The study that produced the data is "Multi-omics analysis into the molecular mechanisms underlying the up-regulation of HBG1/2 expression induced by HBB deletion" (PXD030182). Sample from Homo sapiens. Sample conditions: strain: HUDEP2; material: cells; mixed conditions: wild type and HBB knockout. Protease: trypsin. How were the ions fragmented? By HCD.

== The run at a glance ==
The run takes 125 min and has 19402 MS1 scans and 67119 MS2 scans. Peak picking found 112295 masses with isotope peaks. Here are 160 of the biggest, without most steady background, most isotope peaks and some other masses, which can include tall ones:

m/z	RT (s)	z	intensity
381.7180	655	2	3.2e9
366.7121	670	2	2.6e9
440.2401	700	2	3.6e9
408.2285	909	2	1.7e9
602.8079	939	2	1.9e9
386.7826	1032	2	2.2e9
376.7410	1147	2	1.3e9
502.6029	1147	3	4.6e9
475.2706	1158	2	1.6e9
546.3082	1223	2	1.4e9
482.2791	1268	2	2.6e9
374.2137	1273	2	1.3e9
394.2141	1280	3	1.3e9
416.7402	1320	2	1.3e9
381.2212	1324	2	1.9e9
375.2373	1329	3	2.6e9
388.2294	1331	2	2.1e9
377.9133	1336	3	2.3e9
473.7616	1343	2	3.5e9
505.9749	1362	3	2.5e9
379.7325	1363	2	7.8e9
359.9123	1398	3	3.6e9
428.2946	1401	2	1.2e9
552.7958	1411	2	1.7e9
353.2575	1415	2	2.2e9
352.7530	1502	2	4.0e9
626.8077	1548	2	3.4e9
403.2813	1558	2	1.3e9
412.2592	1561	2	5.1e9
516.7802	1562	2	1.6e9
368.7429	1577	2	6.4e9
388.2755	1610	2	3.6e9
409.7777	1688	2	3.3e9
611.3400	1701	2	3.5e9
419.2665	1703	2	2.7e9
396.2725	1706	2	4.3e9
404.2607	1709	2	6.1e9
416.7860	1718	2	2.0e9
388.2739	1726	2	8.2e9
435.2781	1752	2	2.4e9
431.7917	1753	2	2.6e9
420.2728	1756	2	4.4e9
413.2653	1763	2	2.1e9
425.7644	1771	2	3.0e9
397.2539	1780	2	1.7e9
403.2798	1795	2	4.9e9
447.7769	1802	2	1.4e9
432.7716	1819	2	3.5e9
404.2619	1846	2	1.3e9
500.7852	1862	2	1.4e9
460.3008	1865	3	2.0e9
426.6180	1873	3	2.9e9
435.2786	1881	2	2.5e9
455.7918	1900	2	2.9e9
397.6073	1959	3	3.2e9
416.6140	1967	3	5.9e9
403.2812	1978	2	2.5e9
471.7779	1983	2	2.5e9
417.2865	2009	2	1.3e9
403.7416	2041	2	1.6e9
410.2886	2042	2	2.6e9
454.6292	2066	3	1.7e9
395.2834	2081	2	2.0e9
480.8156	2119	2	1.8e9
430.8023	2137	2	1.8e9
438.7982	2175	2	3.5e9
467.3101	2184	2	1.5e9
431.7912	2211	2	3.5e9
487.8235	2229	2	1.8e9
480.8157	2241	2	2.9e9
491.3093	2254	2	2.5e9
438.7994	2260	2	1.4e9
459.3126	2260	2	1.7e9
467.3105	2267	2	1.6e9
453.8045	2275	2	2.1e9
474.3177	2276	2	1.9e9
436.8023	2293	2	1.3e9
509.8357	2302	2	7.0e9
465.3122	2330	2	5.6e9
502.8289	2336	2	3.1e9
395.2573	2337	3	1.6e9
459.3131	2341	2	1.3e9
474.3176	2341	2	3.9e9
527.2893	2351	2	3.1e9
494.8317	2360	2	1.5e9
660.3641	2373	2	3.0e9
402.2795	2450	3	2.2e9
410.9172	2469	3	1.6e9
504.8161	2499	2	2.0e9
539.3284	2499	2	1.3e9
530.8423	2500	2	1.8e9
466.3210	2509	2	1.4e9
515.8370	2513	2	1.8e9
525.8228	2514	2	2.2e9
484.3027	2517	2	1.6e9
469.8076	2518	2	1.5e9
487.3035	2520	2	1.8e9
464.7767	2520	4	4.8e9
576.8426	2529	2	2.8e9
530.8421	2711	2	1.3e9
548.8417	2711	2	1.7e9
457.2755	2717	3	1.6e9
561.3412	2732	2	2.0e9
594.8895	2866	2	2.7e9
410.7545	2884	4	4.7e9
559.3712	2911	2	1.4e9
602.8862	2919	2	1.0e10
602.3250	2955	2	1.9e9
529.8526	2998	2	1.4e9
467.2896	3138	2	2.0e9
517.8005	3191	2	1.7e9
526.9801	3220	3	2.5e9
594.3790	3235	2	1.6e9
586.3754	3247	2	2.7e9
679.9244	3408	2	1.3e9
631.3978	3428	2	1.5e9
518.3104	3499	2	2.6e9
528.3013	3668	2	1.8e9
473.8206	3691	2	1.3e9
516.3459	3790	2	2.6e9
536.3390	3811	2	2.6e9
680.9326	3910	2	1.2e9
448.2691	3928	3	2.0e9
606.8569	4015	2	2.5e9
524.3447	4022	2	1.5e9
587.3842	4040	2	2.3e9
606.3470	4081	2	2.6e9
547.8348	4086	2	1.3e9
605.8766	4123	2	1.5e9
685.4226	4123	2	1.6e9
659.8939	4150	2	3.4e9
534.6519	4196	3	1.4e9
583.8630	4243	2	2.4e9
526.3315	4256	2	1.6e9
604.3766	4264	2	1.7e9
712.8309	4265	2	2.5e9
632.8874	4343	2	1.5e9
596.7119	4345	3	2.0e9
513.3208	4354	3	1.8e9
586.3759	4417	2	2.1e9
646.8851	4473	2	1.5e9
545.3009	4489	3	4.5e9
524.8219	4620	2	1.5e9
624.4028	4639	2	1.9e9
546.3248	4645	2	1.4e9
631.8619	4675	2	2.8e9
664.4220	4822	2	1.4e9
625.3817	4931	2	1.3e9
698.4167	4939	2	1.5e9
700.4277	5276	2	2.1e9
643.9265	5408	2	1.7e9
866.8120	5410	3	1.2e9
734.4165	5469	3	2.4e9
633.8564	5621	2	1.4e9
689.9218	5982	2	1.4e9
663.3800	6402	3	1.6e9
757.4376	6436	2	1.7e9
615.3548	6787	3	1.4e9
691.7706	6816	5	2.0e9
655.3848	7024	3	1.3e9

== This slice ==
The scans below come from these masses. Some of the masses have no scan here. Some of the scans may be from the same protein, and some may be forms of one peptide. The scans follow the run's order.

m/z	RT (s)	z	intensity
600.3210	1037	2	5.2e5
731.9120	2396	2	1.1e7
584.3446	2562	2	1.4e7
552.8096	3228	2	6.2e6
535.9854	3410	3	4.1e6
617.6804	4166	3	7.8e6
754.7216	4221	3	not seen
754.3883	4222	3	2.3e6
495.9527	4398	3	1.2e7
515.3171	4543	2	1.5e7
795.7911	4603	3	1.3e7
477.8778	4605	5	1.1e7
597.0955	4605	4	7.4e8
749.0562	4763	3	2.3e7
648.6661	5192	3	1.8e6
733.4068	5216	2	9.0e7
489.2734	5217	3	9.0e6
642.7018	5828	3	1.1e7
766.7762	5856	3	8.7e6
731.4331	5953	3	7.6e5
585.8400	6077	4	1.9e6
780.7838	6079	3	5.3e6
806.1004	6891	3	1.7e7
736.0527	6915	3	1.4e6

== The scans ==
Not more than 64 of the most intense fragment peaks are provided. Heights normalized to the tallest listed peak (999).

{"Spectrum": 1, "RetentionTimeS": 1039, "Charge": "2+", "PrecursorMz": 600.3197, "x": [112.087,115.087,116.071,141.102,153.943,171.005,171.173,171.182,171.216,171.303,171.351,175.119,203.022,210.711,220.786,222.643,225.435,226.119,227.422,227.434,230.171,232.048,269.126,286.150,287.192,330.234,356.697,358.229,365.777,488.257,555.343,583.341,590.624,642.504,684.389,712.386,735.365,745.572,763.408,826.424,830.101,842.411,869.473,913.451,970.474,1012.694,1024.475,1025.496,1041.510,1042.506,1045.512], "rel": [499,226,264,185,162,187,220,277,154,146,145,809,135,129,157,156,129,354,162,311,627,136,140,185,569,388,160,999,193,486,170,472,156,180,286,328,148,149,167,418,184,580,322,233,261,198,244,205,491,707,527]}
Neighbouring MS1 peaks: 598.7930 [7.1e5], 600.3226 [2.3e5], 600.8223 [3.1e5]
Rank 1: (tmt)-GAPQEGGAQR
ID confidence: 85%
From: Break repair meiotic recombinase recruitment factor 1 (BRME1, Q0VDD7)
Fragment assignments: {"112.087": "imm R-NH3", "175.119": "y1+", "230.171": "intact tag", "286.150": "y2-NH3+", "287.192": "b1+", "330.234": "a2+", "358.229": "b2+", "488.257": "y5+", "555.343": "a4+", "583.341": "b4+", "684.389": "a5+", "712.386": "b5+", "826.424": "b7+", "842.411": "y8+", "913.451": "y9+"}

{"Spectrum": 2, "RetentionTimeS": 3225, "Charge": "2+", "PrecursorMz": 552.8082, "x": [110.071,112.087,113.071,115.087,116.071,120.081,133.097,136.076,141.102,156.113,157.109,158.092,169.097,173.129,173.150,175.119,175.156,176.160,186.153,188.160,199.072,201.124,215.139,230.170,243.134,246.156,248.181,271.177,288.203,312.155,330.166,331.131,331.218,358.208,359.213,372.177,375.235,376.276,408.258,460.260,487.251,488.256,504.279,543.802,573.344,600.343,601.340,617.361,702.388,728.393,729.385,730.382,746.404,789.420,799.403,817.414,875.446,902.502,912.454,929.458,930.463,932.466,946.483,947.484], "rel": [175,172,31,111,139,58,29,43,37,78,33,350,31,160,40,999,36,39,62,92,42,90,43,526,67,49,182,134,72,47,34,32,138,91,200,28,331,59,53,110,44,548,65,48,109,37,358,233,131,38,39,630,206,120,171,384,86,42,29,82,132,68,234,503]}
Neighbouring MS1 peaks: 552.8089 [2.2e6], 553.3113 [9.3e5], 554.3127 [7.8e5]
Rank 1: (tmt)-EELESLR
ID confidence: 99%
From: GRIP and coiled-coil domain-containing protein 2 (GCC2, Q8IWJ2) (or a close relative)
Fragment assignments: {"112.087": "imm R-NH3", "157.109": "y1-H2O+", "158.092": "y1-NH3+", "173.129": "internal SL-CO", "175.119": "y1+", "201.124": "internal SL", "215.139": "internal EL-CO", "230.170": "intact tag", "243.134": "internal EL", "271.177": "y2-NH3+", "288.203": "y2+", "312.155": "internal LES-H2O", "330.166": "internal LES", "331.218": "a1+", "358.208": "y3-NH3+", "359.213": "b1+", "372.177": "internal ELE", "375.235": "y3+", "460.260": "a2+", "487.251": "y4-NH3+", "488.256": "b2+", "504.279": "y4+", "543.802": "prec-H2O++", "573.344": "a3+", "601.340": "b3+", "617.361": "y5+", "702.388": "a4+", "728.393": "y6-H2O+", "729.385": "y6-NH3+", "730.382": "b4+", "746.404": "y6+", "789.420": "a5+", "799.403": "b5-H2O+", "817.414": "b5+"}

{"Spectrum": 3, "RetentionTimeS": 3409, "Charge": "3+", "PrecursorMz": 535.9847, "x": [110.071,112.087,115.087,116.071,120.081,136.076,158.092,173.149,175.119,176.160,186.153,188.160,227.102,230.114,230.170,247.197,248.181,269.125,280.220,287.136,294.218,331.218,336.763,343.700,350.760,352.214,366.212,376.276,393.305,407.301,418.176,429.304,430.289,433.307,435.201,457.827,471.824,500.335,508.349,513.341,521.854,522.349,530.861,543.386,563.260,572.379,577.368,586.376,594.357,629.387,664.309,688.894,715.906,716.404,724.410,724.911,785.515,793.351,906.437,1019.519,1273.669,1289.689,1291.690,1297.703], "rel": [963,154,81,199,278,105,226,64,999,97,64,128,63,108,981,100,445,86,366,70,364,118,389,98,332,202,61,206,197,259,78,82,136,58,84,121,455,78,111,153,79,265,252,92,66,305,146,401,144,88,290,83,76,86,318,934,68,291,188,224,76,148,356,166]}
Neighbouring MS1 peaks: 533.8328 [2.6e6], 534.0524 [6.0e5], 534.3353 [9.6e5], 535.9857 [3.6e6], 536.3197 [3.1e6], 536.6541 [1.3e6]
Rank 1: (tmt)-K(tmt)LIETQMER
ID confidence: 99%
From: CCR4-NOT transcription complex subunit 3 (CNOT3, O75175)
Fragment assignments: {"112.087": "imm R-NH3", "158.092": "y1-NH3+", "175.119": "y1+", "230.170": "intact tag", "287.136": "y2-NH3+", "294.218": "b1++", "350.760": "b2++", "407.301": "b3++", "418.176": "y3-NH3+", "435.201": "y3+", "471.824": "b4++", "513.341": "b5-H2O++", "522.349": "b5++", "563.260": "y4+", "577.368": "b6-H2O++", "586.376": "b6++", "664.309": "y5+", "793.351": "y6+", "906.437": "y7+", "1019.519": "y8+"}

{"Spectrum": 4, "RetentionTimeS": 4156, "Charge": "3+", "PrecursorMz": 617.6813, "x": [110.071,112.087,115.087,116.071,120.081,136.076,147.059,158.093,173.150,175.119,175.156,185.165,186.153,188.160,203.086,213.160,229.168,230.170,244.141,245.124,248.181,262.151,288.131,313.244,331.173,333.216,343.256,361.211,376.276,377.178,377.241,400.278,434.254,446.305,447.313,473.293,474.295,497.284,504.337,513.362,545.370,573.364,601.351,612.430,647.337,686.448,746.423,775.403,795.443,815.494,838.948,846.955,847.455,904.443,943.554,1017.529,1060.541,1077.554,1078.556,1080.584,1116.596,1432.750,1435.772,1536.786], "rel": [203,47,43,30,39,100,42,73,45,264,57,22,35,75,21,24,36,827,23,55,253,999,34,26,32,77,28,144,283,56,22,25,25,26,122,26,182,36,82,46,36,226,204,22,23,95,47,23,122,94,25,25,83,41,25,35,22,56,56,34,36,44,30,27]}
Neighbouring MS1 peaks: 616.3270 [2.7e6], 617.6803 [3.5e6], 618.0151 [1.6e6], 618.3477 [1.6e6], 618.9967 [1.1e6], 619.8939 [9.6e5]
Rank 1: [+229.1629]-MLVIEQC[+71.0371]K[+229.1629]N[+0.9840]SR
ID confidence: 90%
From: T-complex protein 1 subunit epsilon (CCT5, P48643)
Fragment assignments: {"112.087": "imm R-NH3", "158.093": "y1-NH3+", "175.119": "y1+", "185.165": "internal LV-CO", "213.160": "internal LV", "230.170": "intact tag", "244.141": "y2-H2O+", "245.124": "y2-NH3+", "262.151": "y2+", "333.216": "a1+", "361.211": "b1+", "377.178": "y3+", "446.305": "a2+", "473.293": "internal K[+229.1629]N[+0.9840]", "474.295": "b2+", "545.370": "a3+", "573.364": "b3+", "647.337": "internal C[+71.0371]K[+229.1629]N[+0.9840]", "686.448": "b4+", "775.403": "internal QC[+71.0371]K[+229.1629]N[+0.9840]", "795.443": "b9++", "815.494": "b5+", "943.554": "b6+"}

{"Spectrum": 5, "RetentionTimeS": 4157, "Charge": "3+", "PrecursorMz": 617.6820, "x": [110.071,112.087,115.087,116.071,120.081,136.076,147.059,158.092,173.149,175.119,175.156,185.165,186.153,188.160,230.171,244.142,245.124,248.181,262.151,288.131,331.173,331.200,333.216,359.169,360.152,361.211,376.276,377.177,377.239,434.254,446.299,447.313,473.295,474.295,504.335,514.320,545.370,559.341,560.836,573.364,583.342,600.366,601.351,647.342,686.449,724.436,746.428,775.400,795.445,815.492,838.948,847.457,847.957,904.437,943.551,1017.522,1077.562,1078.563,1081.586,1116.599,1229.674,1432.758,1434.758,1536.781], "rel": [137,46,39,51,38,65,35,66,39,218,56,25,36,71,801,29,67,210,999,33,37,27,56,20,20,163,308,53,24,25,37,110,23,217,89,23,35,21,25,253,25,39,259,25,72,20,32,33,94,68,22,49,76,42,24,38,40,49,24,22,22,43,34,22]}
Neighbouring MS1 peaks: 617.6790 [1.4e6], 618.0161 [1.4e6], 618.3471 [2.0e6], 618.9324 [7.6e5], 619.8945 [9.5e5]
Same precursor as scan 4 and at about the same time. Shared peaks include scan 4's b3+, b4+, b5+, b6+, b9++, y1+, y2+ and y3+.
Rank 1: [+229.1629]-MLVIEQC[+71.0371]K[+229.1629]N[+0.9840]SR
ID confidence: 90%
From: T-complex protein 1 subunit epsilon (CCT5, P48643)
Fragment assignments: {"112.087": "imm R-NH3", "158.092": "y1-NH3+", "175.119": "y1+", "230.171": "intact tag", "244.142": "y2-H2O+", "245.124": "y2-NH3+", "262.151": "y2+", "333.216": "a1+", "359.169": "y3-H2O+", "360.152": "y3-NH3+", "361.211": "b1+", "377.177": "y3+", "446.299": "a2+", "473.295": "internal K[+229.1629]N[+0.9840]", "474.295": "b2+", "545.370": "a3+", "573.364": "b3+", "647.342": "internal C[+71.0371]K[+229.1629]N[+0.9840]", "686.449": "b4+", "775.400": "internal QC[+71.0371]K[+229.1629]N[+0.9840]", "795.445": "b9++", "815.492": "b5+", "943.551": "b6+"}

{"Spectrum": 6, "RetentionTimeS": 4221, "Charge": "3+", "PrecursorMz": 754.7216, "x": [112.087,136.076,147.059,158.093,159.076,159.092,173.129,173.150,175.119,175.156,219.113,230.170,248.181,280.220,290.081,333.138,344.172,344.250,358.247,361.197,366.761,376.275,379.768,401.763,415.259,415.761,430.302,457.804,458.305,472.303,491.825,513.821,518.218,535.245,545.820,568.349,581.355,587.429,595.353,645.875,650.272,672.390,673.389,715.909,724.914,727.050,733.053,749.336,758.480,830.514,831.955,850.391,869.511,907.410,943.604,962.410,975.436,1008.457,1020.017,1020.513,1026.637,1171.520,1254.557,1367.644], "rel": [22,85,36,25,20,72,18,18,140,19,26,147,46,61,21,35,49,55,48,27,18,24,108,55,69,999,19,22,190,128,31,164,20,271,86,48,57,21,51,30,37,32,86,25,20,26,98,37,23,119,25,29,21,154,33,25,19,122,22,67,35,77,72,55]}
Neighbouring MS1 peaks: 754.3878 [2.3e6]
Rank 1: [+229.1629]-K[+229.1629]GADIM[+15.9949]YTGTVDC[+71.0371]WR at M+1
ID confidence: 90%
From: ADP/ATP translocase 1 (SLC25A4, P12235) (or a close relative)
Fragment assignments: {"112.087": "imm R-NH3", "136.076": "imm Y", "158.093": "y1-NH3+", "159.076": "internal TG", "159.092": "imm W", "175.119": "y1+", "230.170": "intact tag", "290.081": "internal DC[+71.0371]", "344.172": "y2-NH3+", "358.247": "b3++", "361.197": "y2+", "415.761": "b4++", "472.303": "b5++", "518.218": "y3-NH3+", "535.245": "y3+", "545.820": "b6++", "587.429": "b1+", "650.272": "y4+", "733.053": "prec-CH4SO+++", "749.336": "y5+", "830.514": "b4+", "850.391": "y6+", "907.410": "y7+", "943.604": "b5+", "1008.457": "y8+", "1026.637": "b6-CH4SO+", "1171.520": "y9+", "1254.557": "y10-CH4SO+", "1367.644": "y11-CH4SO+"}

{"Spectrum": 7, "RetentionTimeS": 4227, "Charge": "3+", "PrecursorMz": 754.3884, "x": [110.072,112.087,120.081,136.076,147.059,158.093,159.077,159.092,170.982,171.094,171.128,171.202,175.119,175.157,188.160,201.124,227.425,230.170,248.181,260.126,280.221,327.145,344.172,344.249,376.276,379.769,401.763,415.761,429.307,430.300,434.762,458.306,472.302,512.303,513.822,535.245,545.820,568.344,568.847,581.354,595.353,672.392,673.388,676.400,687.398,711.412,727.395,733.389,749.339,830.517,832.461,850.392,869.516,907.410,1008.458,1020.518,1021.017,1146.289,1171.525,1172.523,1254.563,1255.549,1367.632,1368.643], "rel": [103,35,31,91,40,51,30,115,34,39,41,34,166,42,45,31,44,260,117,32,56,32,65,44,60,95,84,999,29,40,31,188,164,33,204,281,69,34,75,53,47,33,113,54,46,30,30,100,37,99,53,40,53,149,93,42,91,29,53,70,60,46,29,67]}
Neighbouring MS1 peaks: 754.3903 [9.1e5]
Rank 1: [+229.1629]-K[+229.1629]GADIM[+15.9949]YTGTVDC[+71.0371]WR
ID confidence: 90%
From: ADP/ATP translocase 1 (SLC25A4, P12235) (or a close relative)
Fragment assignments: {"112.087": "imm R-NH3", "136.076": "imm Y", "158.093": "y1-NH3+", "159.077": "internal TG", "159.092": "imm W", "175.119": "y1+", "201.124": "internal TV", "230.170": "intact tag", "260.126": "internal TGT", "344.172": "y2-NH3+", "415.761": "b4++", "472.302": "b5++", "535.245": "y3+", "545.820": "b6++", "749.339": "y5+", "830.517": "b4+", "850.392": "y6+", "907.410": "y7+", "1008.458": "y8+", "1171.525": "y9+", "1172.523": "y9+ M+1", "1254.563": "y10-CH4SO+"}

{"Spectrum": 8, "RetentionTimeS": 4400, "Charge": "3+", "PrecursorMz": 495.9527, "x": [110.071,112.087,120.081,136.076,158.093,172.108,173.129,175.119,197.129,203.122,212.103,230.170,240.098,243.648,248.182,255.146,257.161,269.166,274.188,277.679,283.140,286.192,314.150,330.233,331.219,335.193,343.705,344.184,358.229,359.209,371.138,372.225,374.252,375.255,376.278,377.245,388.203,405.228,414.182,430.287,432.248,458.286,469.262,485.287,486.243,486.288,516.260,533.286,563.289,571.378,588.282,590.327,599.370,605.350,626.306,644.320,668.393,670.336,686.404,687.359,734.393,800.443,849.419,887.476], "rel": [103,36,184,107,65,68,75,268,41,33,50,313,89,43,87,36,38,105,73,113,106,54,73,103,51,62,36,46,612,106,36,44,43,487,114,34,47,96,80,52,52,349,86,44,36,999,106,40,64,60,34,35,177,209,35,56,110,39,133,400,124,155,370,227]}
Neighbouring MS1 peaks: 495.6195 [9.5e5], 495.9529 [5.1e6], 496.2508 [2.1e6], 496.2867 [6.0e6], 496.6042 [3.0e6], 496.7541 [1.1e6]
Rank 1: (tmt)-QQISLAT(-h2o)QMVR
ID confidence: 90%
From: T-complex protein 1 subunit epsilon (CCT5, P48643)
Fragment assignments: {"112.087": "imm R-NH3", "158.093": "y1-NH3+", "175.119": "y1+", "212.103": "internal T(-h2o)Q", "230.170": "intact tag", "257.161": "y2-NH3+", "274.188": "y2+", "283.140": "internal AT(-h2o)Q", "330.233": "a1+", "344.184": "y6++", "358.229": "b1+", "388.203": "y3-NH3+", "405.228": "y3+", "414.182": "internal AT(-h2o)QM", "469.262": "b2-NH3+", "486.288": "b2+", "516.260": "y4-NH3+", "533.286": "y4+", "571.378": "a3+", "599.370": "b3+", "668.393": "b4-H2O+", "670.336": "y6-NH3+", "686.404": "b4+", "687.359": "y6+", "800.443": "y7+", "887.476": "y8+"}

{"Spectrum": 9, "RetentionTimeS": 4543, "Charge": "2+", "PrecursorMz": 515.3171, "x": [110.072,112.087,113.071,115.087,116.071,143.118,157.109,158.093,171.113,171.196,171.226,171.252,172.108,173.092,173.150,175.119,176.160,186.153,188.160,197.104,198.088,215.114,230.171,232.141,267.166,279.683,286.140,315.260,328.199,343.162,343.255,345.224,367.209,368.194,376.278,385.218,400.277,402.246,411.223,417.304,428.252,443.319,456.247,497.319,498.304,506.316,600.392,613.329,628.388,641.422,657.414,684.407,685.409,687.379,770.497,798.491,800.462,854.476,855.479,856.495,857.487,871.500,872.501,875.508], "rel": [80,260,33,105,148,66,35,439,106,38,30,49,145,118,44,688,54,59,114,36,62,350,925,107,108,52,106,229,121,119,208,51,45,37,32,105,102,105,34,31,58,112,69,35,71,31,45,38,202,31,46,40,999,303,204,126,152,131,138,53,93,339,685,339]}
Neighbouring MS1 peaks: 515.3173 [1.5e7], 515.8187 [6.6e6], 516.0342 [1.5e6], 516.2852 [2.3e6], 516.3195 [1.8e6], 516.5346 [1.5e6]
Rank 1: (tmt)-LGDLGLGR
ID confidence: 99%
From: Serine/threonine-protein kinase Nek7 (NEK7, Q8TDX7) (or a close relative)
Fragment assignments: {"112.087": "imm R-NH3", "143.118": "internal LG-CO", "157.109": "y1-H2O+", "158.093": "y1-NH3+", "171.113": "internal LG", "175.119": "y1+", "215.114": "y2-NH3+", "230.171": "intact tag", "232.141": "y2+", "286.140": "internal GDL", "315.260": "a1+", "328.199": "y3-NH3+", "343.162": "internal GDLG", "343.255": "b1+", "345.224": "y3+", "385.218": "y4-NH3+", "400.277": "b2+", "402.246": "y4+", "498.304": "y5-NH3+", "506.316": "prec-H2O++", "600.392": "a4+", "613.329": "y6-NH3+", "628.388": "b4+", "657.414": "a5+", "685.409": "b5+", "687.379": "y7+", "770.497": "a6+", "798.491": "b6+"}

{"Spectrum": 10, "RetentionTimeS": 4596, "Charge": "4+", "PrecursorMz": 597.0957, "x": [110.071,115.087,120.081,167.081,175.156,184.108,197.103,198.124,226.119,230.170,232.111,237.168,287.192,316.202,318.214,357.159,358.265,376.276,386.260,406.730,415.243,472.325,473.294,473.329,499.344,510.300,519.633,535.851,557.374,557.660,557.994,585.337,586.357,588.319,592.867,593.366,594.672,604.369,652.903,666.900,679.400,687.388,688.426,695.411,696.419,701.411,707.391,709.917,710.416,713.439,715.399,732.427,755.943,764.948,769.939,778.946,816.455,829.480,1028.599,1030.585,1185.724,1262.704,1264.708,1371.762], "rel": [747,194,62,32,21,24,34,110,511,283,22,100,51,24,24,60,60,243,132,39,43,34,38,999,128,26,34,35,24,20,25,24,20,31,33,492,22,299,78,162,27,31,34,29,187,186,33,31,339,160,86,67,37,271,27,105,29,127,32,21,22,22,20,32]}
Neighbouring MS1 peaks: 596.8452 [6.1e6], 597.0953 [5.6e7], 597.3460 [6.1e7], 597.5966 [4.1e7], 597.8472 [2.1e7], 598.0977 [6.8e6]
Rank 1: (tmt)-GVIVDK(tmt)DFSHPQMPK(tmt)
ID confidence: 99%
From: T-complex protein 1 subunit epsilon (CCT5, P48643)
Fragment assignments: {"110.071": "imm H", "120.081": "imm F", "198.124": "internal PQ-CO", "226.119": "internal PQ", "230.170": "intact tag", "237.168": "y2++", "287.192": "b1+", "357.159": "internal PQM", "358.265": "a2+", "376.276": "y1+", "386.260": "b2+", "406.730": "y5-NH3++", "415.243": "y5++", "473.294": "internal DK(tmt)", "473.329": "y2+", "499.344": "b3+", "519.633": "b10+++", "535.851": "b6++", "586.357": "y3-H2O+", "588.319": "internal DK(tmt)D", "593.366": "b7++", "594.672": "b12+++", "604.369": "y3+", "666.900": "b8++", "687.388": "internal VDK(tmt)D", "701.411": "b9-H2O++", "707.391": "internal K(tmt)DFS", "710.416": "b9++", "713.439": "b5+", "715.399": "y4-NH3+", "732.427": "y4+", "769.939": "b10-H2O++", "778.946": "b10++", "829.480": "y5+", "1185.724": "b7+"}

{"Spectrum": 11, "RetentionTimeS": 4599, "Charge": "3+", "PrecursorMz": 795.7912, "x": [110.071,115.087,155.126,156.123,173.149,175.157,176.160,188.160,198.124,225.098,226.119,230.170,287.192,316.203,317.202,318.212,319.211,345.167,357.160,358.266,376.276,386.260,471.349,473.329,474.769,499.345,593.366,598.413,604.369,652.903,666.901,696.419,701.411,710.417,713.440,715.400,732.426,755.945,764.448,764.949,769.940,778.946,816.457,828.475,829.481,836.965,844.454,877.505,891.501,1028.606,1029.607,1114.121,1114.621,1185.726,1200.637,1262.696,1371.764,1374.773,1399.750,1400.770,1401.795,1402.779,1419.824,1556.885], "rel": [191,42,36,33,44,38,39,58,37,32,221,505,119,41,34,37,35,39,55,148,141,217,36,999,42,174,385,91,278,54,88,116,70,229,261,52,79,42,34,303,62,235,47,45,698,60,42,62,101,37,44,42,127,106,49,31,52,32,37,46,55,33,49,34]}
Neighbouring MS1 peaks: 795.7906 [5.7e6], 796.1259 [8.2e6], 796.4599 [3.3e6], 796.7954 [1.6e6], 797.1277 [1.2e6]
The same neutral mass as scan 10, in a different charge state and at about the same time. Recurring here: scan 10's b8++, b9++, b10++, y1+, y2+, y3+, y4+ and y5+.
Rank 1: (tmt)-GVIVDK(tmt)DFSHPQMPK(tmt)
ID confidence: 99%
From: T-complex protein 1 subunit epsilon (CCT5, P48643)
Fragment assignments: {"110.071": "imm H", "198.124": "internal PQ-CO", "225.098": "internal SH", "226.119": "internal PQ", "230.170": "intact tag", "287.192": "b1+", "357.160": "internal PQM", "358.266": "a2+", "376.276": "y1+", "386.260": "b2+", "471.349": "a3+", "473.329": "y2+", "499.345": "b3+", "593.366": "b7++", "598.413": "b4+", "604.369": "y3+", "666.901": "b8++", "701.411": "b9-H2O++", "710.417": "b9++", "713.440": "b5+", "715.400": "y4-NH3+", "732.426": "y4+", "769.940": "b10-H2O++", "778.946": "b10++", "829.481": "y5+", "836.965": "y10++", "891.501": "b12++", "1185.726": "b7+", "1200.637": "y8+", "1419.824": "b9+", "1556.885": "b10+"}

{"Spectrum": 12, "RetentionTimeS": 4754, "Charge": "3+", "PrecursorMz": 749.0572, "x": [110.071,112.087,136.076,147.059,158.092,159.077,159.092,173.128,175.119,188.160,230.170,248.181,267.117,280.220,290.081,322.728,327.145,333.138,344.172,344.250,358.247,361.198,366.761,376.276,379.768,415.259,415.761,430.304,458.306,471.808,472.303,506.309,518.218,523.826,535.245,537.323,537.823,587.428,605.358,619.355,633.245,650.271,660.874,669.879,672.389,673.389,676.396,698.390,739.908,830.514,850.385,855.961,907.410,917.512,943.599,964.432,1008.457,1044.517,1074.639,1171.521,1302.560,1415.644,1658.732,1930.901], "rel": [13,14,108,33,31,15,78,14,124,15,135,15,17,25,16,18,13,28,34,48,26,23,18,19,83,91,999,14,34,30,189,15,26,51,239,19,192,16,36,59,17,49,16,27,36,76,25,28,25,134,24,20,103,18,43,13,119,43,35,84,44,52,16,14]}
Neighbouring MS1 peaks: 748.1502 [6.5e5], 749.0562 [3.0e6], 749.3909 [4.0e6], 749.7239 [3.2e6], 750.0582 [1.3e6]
Compared with scan 7, this peptide measures about 15.99 Da lighter. Recurring here: that scan's b4++, b5++, y1+, y3+, y6+, y7+, y8+ and y9+. Moved by the same mass, divided by the ion's charge: that scan's b6++ to 537.823.
Rank 1: [+229.1629]-K[+229.1629]GADIMYTGTVDC[+71.0371]WR
ID confidence: 90%
From: ADP/ATP translocase 1 (SLC25A4, P12235) (or a close relative)
Fragment assignments: {"112.087": "imm R-NH3", "136.076": "imm Y", "158.092": "y1-NH3+", "159.077": "internal TG", "159.092": "imm W", "175.119": "y1+", "230.170": "intact tag", "290.081": "internal DC[+71.0371]", "322.728": "b2++", "344.172": "y2-NH3+", "358.247": "b3++", "361.198": "y2+", "415.761": "b4++", "472.303": "b5++", "518.218": "y3-NH3+", "535.245": "y3+", "537.823": "b6++", "587.428": "b1+", "619.355": "b7++", "633.245": "y4-NH3+", "650.271": "y4+", "660.874": "b8-H2O++", "669.879": "b8++", "698.390": "b9++", "739.908": "b10-H2O++", "830.514": "b4+", "850.385": "y6+", "855.961": "b12++", "907.410": "y7+", "943.599": "b5+", "1008.457": "y8+", "1074.639": "b6+", "1171.521": "y9+", "1302.560": "y10+", "1415.644": "y11+", "1658.732": "y14+"}

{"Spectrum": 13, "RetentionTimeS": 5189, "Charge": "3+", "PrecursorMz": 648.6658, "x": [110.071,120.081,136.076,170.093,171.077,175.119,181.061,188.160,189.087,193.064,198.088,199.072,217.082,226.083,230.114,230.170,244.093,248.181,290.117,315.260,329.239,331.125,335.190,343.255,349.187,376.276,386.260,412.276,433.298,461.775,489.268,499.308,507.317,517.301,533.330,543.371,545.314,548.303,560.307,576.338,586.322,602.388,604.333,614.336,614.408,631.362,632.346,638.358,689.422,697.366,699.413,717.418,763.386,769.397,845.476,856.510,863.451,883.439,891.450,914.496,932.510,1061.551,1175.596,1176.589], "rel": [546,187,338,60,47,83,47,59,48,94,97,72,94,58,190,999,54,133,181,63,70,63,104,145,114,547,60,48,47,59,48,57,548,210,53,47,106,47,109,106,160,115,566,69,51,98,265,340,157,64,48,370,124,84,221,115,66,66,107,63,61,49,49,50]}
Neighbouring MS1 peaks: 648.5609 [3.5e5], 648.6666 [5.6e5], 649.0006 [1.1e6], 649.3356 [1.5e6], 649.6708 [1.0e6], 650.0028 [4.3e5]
Rank 1: [+229.1629]-LC[+71.0371]SIQSENMMMK[+229.1629]
ID confidence: 90%
From: GRIP and coiled-coil domain-containing protein 2 (GCC2, Q8IWJ2)
Fragment assignments: {"230.170": "intact tag", "315.260": "a1+", "331.125": "internal SEN", "343.255": "b1+", "376.276": "y1+", "507.317": "y2+", "517.301": "b2+", "576.338": "a3+", "586.322": "b3-H2O+", "604.333": "b3+", "638.358": "y3+", "689.422": "a4+", "699.413": "b4-H2O+", "717.418": "b4+", "769.397": "y4+", "845.476": "b5+", "883.439": "y5+", "914.496": "b6-H2O+", "932.510": "b6+", "1061.551": "b7+", "1175.596": "b8+"}

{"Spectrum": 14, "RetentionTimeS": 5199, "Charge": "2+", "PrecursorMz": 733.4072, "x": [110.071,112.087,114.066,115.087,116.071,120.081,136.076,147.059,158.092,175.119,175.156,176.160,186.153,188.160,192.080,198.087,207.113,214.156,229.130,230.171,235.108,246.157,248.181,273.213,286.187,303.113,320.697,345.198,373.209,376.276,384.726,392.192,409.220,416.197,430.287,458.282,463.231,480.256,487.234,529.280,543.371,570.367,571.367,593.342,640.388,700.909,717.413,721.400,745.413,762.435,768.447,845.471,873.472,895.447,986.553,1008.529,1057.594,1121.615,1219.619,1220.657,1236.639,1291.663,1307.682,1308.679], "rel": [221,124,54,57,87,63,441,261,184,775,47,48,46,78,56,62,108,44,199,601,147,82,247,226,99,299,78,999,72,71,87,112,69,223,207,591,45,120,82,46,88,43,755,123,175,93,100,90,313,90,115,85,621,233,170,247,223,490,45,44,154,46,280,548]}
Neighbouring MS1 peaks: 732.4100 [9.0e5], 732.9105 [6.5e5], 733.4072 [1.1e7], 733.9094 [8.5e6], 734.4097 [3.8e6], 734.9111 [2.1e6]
Rank 1: [+229.1629]-DIIC[+71.0371]QIAYAR
ID confidence: 90%
From: Large ribosomal subunit protein uL18 (RPL5, P46777)
Fragment assignments: {"112.087": "imm R-NH3", "136.076": "imm Y", "158.092": "y1-NH3+", "175.119": "y1+", "207.113": "internal AY-CO", "229.130": "y2-NH3+", "230.171": "intact tag", "235.108": "internal AY", "246.157": "y2+", "303.113": "internal C[+71.0371]Q", "345.198": "b1+", "392.192": "y3-NH3+", "409.220": "y3+", "416.197": "internal IC[+71.0371]Q", "430.287": "a2+", "458.282": "b2+", "463.231": "y4-NH3+", "480.256": "y4+", "487.234": "internal C[+71.0371]QIA", "529.280": "internal IIC[+71.0371]Q", "543.371": "a3+", "571.367": "b3+", "593.342": "y5+", "717.413": "a4+", "721.400": "y6+", "745.413": "b4+", "845.471": "a5+", "873.472": "b5+", "895.447": "y7+", "986.553": "b6+", "1008.529": "y8+", "1057.594": "b7+", "1121.615": "y9+", "1220.657": "b8+"}

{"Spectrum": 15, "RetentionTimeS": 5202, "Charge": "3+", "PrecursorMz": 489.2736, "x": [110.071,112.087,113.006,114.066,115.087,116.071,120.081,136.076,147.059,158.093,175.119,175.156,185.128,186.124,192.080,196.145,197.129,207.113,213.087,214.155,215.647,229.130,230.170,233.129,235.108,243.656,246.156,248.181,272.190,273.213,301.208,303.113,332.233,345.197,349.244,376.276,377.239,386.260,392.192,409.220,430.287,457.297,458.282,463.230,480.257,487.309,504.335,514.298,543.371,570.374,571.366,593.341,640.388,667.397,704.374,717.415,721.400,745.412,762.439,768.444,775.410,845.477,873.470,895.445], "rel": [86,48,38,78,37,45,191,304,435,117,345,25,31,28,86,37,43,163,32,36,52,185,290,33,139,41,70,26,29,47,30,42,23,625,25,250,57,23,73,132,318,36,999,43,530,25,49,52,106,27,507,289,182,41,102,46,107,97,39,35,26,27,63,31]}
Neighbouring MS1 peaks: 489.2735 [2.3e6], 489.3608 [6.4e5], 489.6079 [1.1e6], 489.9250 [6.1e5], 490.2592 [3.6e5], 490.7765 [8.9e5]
Same neutral mass as scan 14, in a different charge state and at about the same time. The peaks in common include scan 14's b5+, y1+, y2+, y3+, y4+, y5+, y6+ and y7+.
Rank 1: [+229.1629]-DIIC[+71.0371]QIAYAR
ID confidence: 90%
From: Large ribosomal subunit protein uL18 (RPL5, P46777)
Fragment assignments: {"112.087": "imm R-NH3", "136.076": "imm Y", "158.093": "y1-NH3+", "175.119": "y1+", "185.128": "internal IA", "207.113": "internal AY-CO", "229.130": "y2-NH3+", "230.170": "intact tag", "235.108": "internal AY", "246.156": "y2+", "303.113": "internal C[+71.0371]Q", "345.197": "b1+", "392.192": "y3-NH3+", "409.220": "y3+", "430.287": "a2+", "458.282": "b2+", "463.230": "y4-NH3+", "480.257": "y4+", "543.371": "a3+", "571.366": "b3+", "593.341": "y5+", "704.374": "y6-NH3+", "717.415": "a4+", "721.400": "y6+", "745.412": "b4+", "845.477": "a5+", "873.470": "b5+", "895.445": "y7+"}

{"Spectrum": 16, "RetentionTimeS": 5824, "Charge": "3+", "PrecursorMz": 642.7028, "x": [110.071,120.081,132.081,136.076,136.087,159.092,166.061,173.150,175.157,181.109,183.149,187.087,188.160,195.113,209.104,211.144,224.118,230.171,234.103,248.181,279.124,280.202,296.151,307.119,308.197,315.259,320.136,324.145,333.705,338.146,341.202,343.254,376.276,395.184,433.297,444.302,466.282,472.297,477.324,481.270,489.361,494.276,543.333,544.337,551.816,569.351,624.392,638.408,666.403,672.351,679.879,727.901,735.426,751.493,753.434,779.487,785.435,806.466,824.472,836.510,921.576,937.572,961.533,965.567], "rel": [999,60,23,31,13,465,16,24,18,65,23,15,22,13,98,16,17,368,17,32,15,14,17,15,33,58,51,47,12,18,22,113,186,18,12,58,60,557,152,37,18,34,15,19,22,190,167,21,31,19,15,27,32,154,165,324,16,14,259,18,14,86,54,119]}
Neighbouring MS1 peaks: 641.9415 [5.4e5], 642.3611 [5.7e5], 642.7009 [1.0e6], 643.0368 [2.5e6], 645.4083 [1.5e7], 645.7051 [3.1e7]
Rank 1: (tmt)-LEPPLWHAEFTK(tmt)
ID confidence: 99%
From: GRIP and coiled-coil domain-containing protein 2 (GCC2, Q8IWJ2)
Fragment assignments: {"110.071": "imm H", "120.081": "imm F", "159.092": "imm W", "181.109": "internal HA-CO", "183.149": "internal PL-CO", "195.113": "internal PP", "209.104": "internal HA", "211.144": "internal PL", "230.171": "intact tag", "296.151": "internal WH-CO", "308.197": "internal PPL", "315.259": "a1+", "320.136": "internal HAE-H2O", "324.145": "internal WH", "338.146": "internal HAE", "343.254": "b1+", "376.276": "y1+", "395.184": "internal WHA", "444.302": "a2+", "472.297": "b2+", "477.324": "y2+", "481.270": "y6++", "494.276": "internal PPLW", "551.816": "b7++", "569.351": "b3+", "624.392": "y3+", "638.408": "a4+", "666.403": "b4+", "727.901": "y10++", "735.426": "y4-H2O+", "751.493": "a5+", "753.434": "y4+", "779.487": "b5+", "806.466": "y5-H2O+", "824.472": "y5+", "937.572": "a6+", "961.533": "y6+", "965.567": "b6+"}

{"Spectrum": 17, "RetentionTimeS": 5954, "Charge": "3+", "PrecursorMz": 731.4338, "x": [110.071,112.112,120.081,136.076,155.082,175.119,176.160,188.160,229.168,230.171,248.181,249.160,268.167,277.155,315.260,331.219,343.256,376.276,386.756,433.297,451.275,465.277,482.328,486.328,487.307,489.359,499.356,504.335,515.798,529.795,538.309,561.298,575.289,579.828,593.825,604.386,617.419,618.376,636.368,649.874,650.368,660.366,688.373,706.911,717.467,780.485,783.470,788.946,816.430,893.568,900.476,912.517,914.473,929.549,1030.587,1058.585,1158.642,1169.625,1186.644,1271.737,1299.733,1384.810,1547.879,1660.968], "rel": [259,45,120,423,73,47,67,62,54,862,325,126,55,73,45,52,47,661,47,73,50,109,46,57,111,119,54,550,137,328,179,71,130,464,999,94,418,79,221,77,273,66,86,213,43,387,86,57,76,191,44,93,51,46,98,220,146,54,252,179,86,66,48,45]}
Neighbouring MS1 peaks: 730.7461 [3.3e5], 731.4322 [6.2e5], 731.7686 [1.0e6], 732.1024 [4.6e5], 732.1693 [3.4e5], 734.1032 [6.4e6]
Rank 1: (tmt)-IRPGFEEQILYLQK(tmt)
ID confidence: 99%
From: GRIP and coiled-coil domain-containing protein 2 (GCC2, Q8IWJ2)
Fragment assignments: {"120.081": "imm F", "136.076": "imm Y", "155.082": "internal PG", "230.171": "intact tag", "249.160": "internal LY-CO", "277.155": "internal LY", "315.260": "a1+", "343.256": "b1+", "376.276": "y1+", "465.277": "b6++", "482.328": "b2-NH3+", "486.328": "y2-H2O+", "487.307": "y2-NH3+", "499.356": "b2+", "504.335": "y2+", "529.795": "b7++", "593.825": "b8++", "617.419": "y3+", "650.368": "b9++", "706.911": "b10++", "780.485": "y4+", "783.470": "b5-NH3+", "893.568": "y5+", "912.517": "b6-NH3+", "929.549": "b6+", "1030.587": "a7+", "1058.585": "b7+", "1158.642": "a8+", "1169.625": "b8-NH3+", "1186.644": "b8+", "1271.737": "a9+", "1299.733": "b9+"}

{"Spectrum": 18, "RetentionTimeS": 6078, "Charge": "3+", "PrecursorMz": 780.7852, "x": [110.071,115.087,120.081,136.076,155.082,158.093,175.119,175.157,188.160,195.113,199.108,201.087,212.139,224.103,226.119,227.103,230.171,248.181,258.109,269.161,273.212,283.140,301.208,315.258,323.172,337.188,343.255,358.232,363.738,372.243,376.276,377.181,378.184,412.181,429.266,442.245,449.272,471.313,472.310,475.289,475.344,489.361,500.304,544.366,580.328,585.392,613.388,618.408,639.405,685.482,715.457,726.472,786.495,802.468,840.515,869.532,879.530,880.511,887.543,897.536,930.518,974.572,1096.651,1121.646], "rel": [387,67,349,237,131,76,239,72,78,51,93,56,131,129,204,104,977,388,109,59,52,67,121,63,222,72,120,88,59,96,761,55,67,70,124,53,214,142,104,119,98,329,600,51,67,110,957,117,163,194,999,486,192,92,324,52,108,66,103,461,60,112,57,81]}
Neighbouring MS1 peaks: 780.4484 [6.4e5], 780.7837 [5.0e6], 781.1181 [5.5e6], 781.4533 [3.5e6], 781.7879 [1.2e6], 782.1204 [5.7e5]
Rank 1: (tmt)-AAGALLNGPPQFSTAPEIK(tmt)
ID confidence: 99%
From: CCR4-NOT transcription complex subunit 3 (CNOT3, O75175)
Fragment assignments: {"120.081": "imm F", "155.082": "internal GP", "195.113": "internal PP", "199.108": "internal PE-CO", "226.119": "internal PQ", "227.103": "internal PE", "230.171": "intact tag", "273.212": "a1+", "301.208": "b1+", "323.172": "internal PPQ", "358.232": "y4++", "372.243": "b2+", "376.276": "y1+", "429.266": "b3+", "472.310": "a4+", "489.361": "y2+", "500.304": "b4+", "585.392": "a5+", "613.388": "b5+", "618.408": "y3+", "715.457": "y4+", "726.472": "b6+", "786.495": "y5+", "840.515": "b7+", "869.532": "y6-H2O+", "879.530": "b8-H2O+", "880.511": "b8-NH3+", "887.543": "y6+", "897.536": "b8+", "974.572": "y7+", "1121.646": "y8+"}

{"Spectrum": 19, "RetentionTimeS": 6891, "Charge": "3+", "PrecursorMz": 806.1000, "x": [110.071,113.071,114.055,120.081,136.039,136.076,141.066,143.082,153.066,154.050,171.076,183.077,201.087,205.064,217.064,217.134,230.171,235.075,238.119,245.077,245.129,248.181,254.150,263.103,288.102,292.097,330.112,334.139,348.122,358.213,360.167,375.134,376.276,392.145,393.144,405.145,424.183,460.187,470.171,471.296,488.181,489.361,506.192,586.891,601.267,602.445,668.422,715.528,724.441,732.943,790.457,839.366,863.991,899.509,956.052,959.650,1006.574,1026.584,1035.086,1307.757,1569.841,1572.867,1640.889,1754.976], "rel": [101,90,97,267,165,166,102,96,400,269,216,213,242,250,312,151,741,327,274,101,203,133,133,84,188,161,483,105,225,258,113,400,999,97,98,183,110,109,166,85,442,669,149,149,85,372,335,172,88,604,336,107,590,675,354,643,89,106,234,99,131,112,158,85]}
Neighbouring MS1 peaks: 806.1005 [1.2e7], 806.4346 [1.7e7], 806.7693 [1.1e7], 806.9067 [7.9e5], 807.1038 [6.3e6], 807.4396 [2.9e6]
Rank 1: (ac)-ASM(ox)GTLAFDEYGRPFLIIK(tmt)
ID confidence: 99%
From: T-complex protein 1 subunit epsilon (CCT5, P48643)
Fragment assignments: {"114.055": "b1+", "120.081": "imm F", "136.076": "imm Y", "183.077": "b2-H2O+", "201.087": "b2+", "205.064": "internal M(ox)G", "217.064": "internal SM(ox)-H2O", "217.134": "internal PF-CO", "230.171": "intact tag", "235.075": "internal SM(ox)", "245.077": "internal DE", "245.129": "internal PF", "263.103": "internal FD", "292.097": "internal SM(ox)G", "330.112": "b3-H2O+", "334.139": "internal AFD", "348.122": "b3+", "358.213": "internal PFL", "376.276": "y1+", "392.145": "internal FDE", "393.144": "internal SM(ox)GT", "405.145": "b4+", "471.296": "internal PFLI", "488.181": "b5-H2O+", "489.361": "y2+", "506.192": "b5+", "586.891": "y8++", "601.267": "b6-H2O+", "602.445": "y3+", "668.422": "y9++", "715.528": "y4+", "732.943": "y10++", "790.457": "y11++", "863.991": "y12++", "899.509": "y13++", "956.052": "y14++", "959.650": "y6+", "1006.574": "y15++", "1035.086": "y16++"}

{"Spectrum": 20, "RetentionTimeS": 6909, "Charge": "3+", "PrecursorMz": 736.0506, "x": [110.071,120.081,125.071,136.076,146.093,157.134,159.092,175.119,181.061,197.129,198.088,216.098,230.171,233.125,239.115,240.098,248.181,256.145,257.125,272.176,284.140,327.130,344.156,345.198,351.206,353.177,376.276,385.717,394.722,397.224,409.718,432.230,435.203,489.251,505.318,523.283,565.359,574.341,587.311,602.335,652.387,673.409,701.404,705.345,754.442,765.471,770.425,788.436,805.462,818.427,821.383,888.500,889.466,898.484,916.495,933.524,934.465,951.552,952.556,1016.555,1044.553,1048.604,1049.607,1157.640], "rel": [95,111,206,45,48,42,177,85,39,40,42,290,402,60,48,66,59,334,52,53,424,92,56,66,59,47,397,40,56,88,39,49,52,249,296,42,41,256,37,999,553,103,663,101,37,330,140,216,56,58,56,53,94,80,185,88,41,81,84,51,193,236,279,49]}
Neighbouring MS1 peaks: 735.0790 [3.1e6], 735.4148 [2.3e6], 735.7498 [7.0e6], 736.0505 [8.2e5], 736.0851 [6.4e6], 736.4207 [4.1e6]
Rank 1: (tmt)-QM(ox)AEIAVNAVLTVADMER
ID confidence: 90%
From: T-complex protein 1 subunit epsilon (CCT5, P48643)
Fragment assignments: {"175.119": "y1+", "230.171": "intact tag", "435.203": "y3+", "705.345": "b4+", "818.427": "b5+", "821.383": "y7+", "889.466": "b6+", "934.465": "y8+"}

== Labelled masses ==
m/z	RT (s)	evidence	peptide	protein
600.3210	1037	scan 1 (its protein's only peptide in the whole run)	(tmt)-GAPQEGGAQR	BRME1 (rests on one peptide)
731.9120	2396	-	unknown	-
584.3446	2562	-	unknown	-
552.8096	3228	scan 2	(tmt)-EELESLR	GCC2 (or a close relative)
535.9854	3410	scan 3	(tmt)-K(tmt)LIETQMER	CNOT3
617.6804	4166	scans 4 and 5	[+229.1629]-MLVIEQC[+71.0371]K[+229.1629]N[+0.9840]SR	CCT5
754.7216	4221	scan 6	[+229.1629]-K[+229.1629]GADIM[+15.9949]YTGTVDC[+71.0371]WR at M+1	SLC25A4 (or a close relative)
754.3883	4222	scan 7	[+229.1629]-K[+229.1629]GADIM[+15.9949]YTGTVDC[+71.0371]WR	SLC25A4 (or a close relative)
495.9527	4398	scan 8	(tmt)-QQISLAT(-h2o)QMVR	CCT5
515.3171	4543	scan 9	(tmt)-LGDLGLGR	NEK7 (or a close relative)
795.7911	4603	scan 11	(tmt)-GVIVDK(tmt)DFSHPQMPK(tmt)	CCT5
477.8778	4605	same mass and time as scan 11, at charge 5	(tmt)-GVIVDK(tmt)DFSHPQMPK(tmt)	CCT5
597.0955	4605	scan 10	(tmt)-GVIVDK(tmt)DFSHPQMPK(tmt)	CCT5
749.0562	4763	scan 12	[+229.1629]-K[+229.1629]GADIMYTGTVDC[+71.0371]WR	SLC25A4 (or a close relative)
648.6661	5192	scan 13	[+229.1629]-LC[+71.0371]SIQSENMMMK[+229.1629]	GCC2
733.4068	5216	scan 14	[+229.1629]-DIIC[+71.0371]QIAYAR	RPL5
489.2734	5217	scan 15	[+229.1629]-DIIC[+71.0371]QIAYAR	RPL5
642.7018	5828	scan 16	(tmt)-LEPPLWHAEFTK(tmt)	GCC2
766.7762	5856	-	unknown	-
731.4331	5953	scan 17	(tmt)-IRPGFEEQILYLQK(tmt)	GCC2
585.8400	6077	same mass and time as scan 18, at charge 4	(tmt)-AAGALLNGPPQFSTAPEIK(tmt)	CNOT3
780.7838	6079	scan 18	(tmt)-AAGALLNGPPQFSTAPEIK(tmt)	CNOT3
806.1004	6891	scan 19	(ac)-ASM(ox)GTLAFDEYGRPFLIIK(tmt)	CCT5
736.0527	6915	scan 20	(tmt)-QM(ox)AEIAVNAVLTVADMER	CCT5

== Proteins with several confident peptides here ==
- Scans 2, 13, 16 and 17: 4 peptides of GRIP and coiled-coil domain-containing protein 2 (GCC2, Q8IWJ2). These scans cover residues 190-203, 993-999, 1411-1422 and 1547-1558 of its 1684 residues. 1 of the peptides could also come from a close relative.
- Scans 3 and 18: 2 peptides of CCR4-NOT transcription complex subunit 3 (CNOT3, O75175). These scans cover residues 82-90 and 517-535 of its 753 residues.
- Scans 4, 5, 8, 10, 11, 19 and 20: 5 peptides of T-complex protein 1 subunit epsilon (CCT5, P48643). These scans cover residues 2-20, 184-201, 227-241, 371-381 and 515-525 of its 541 residues.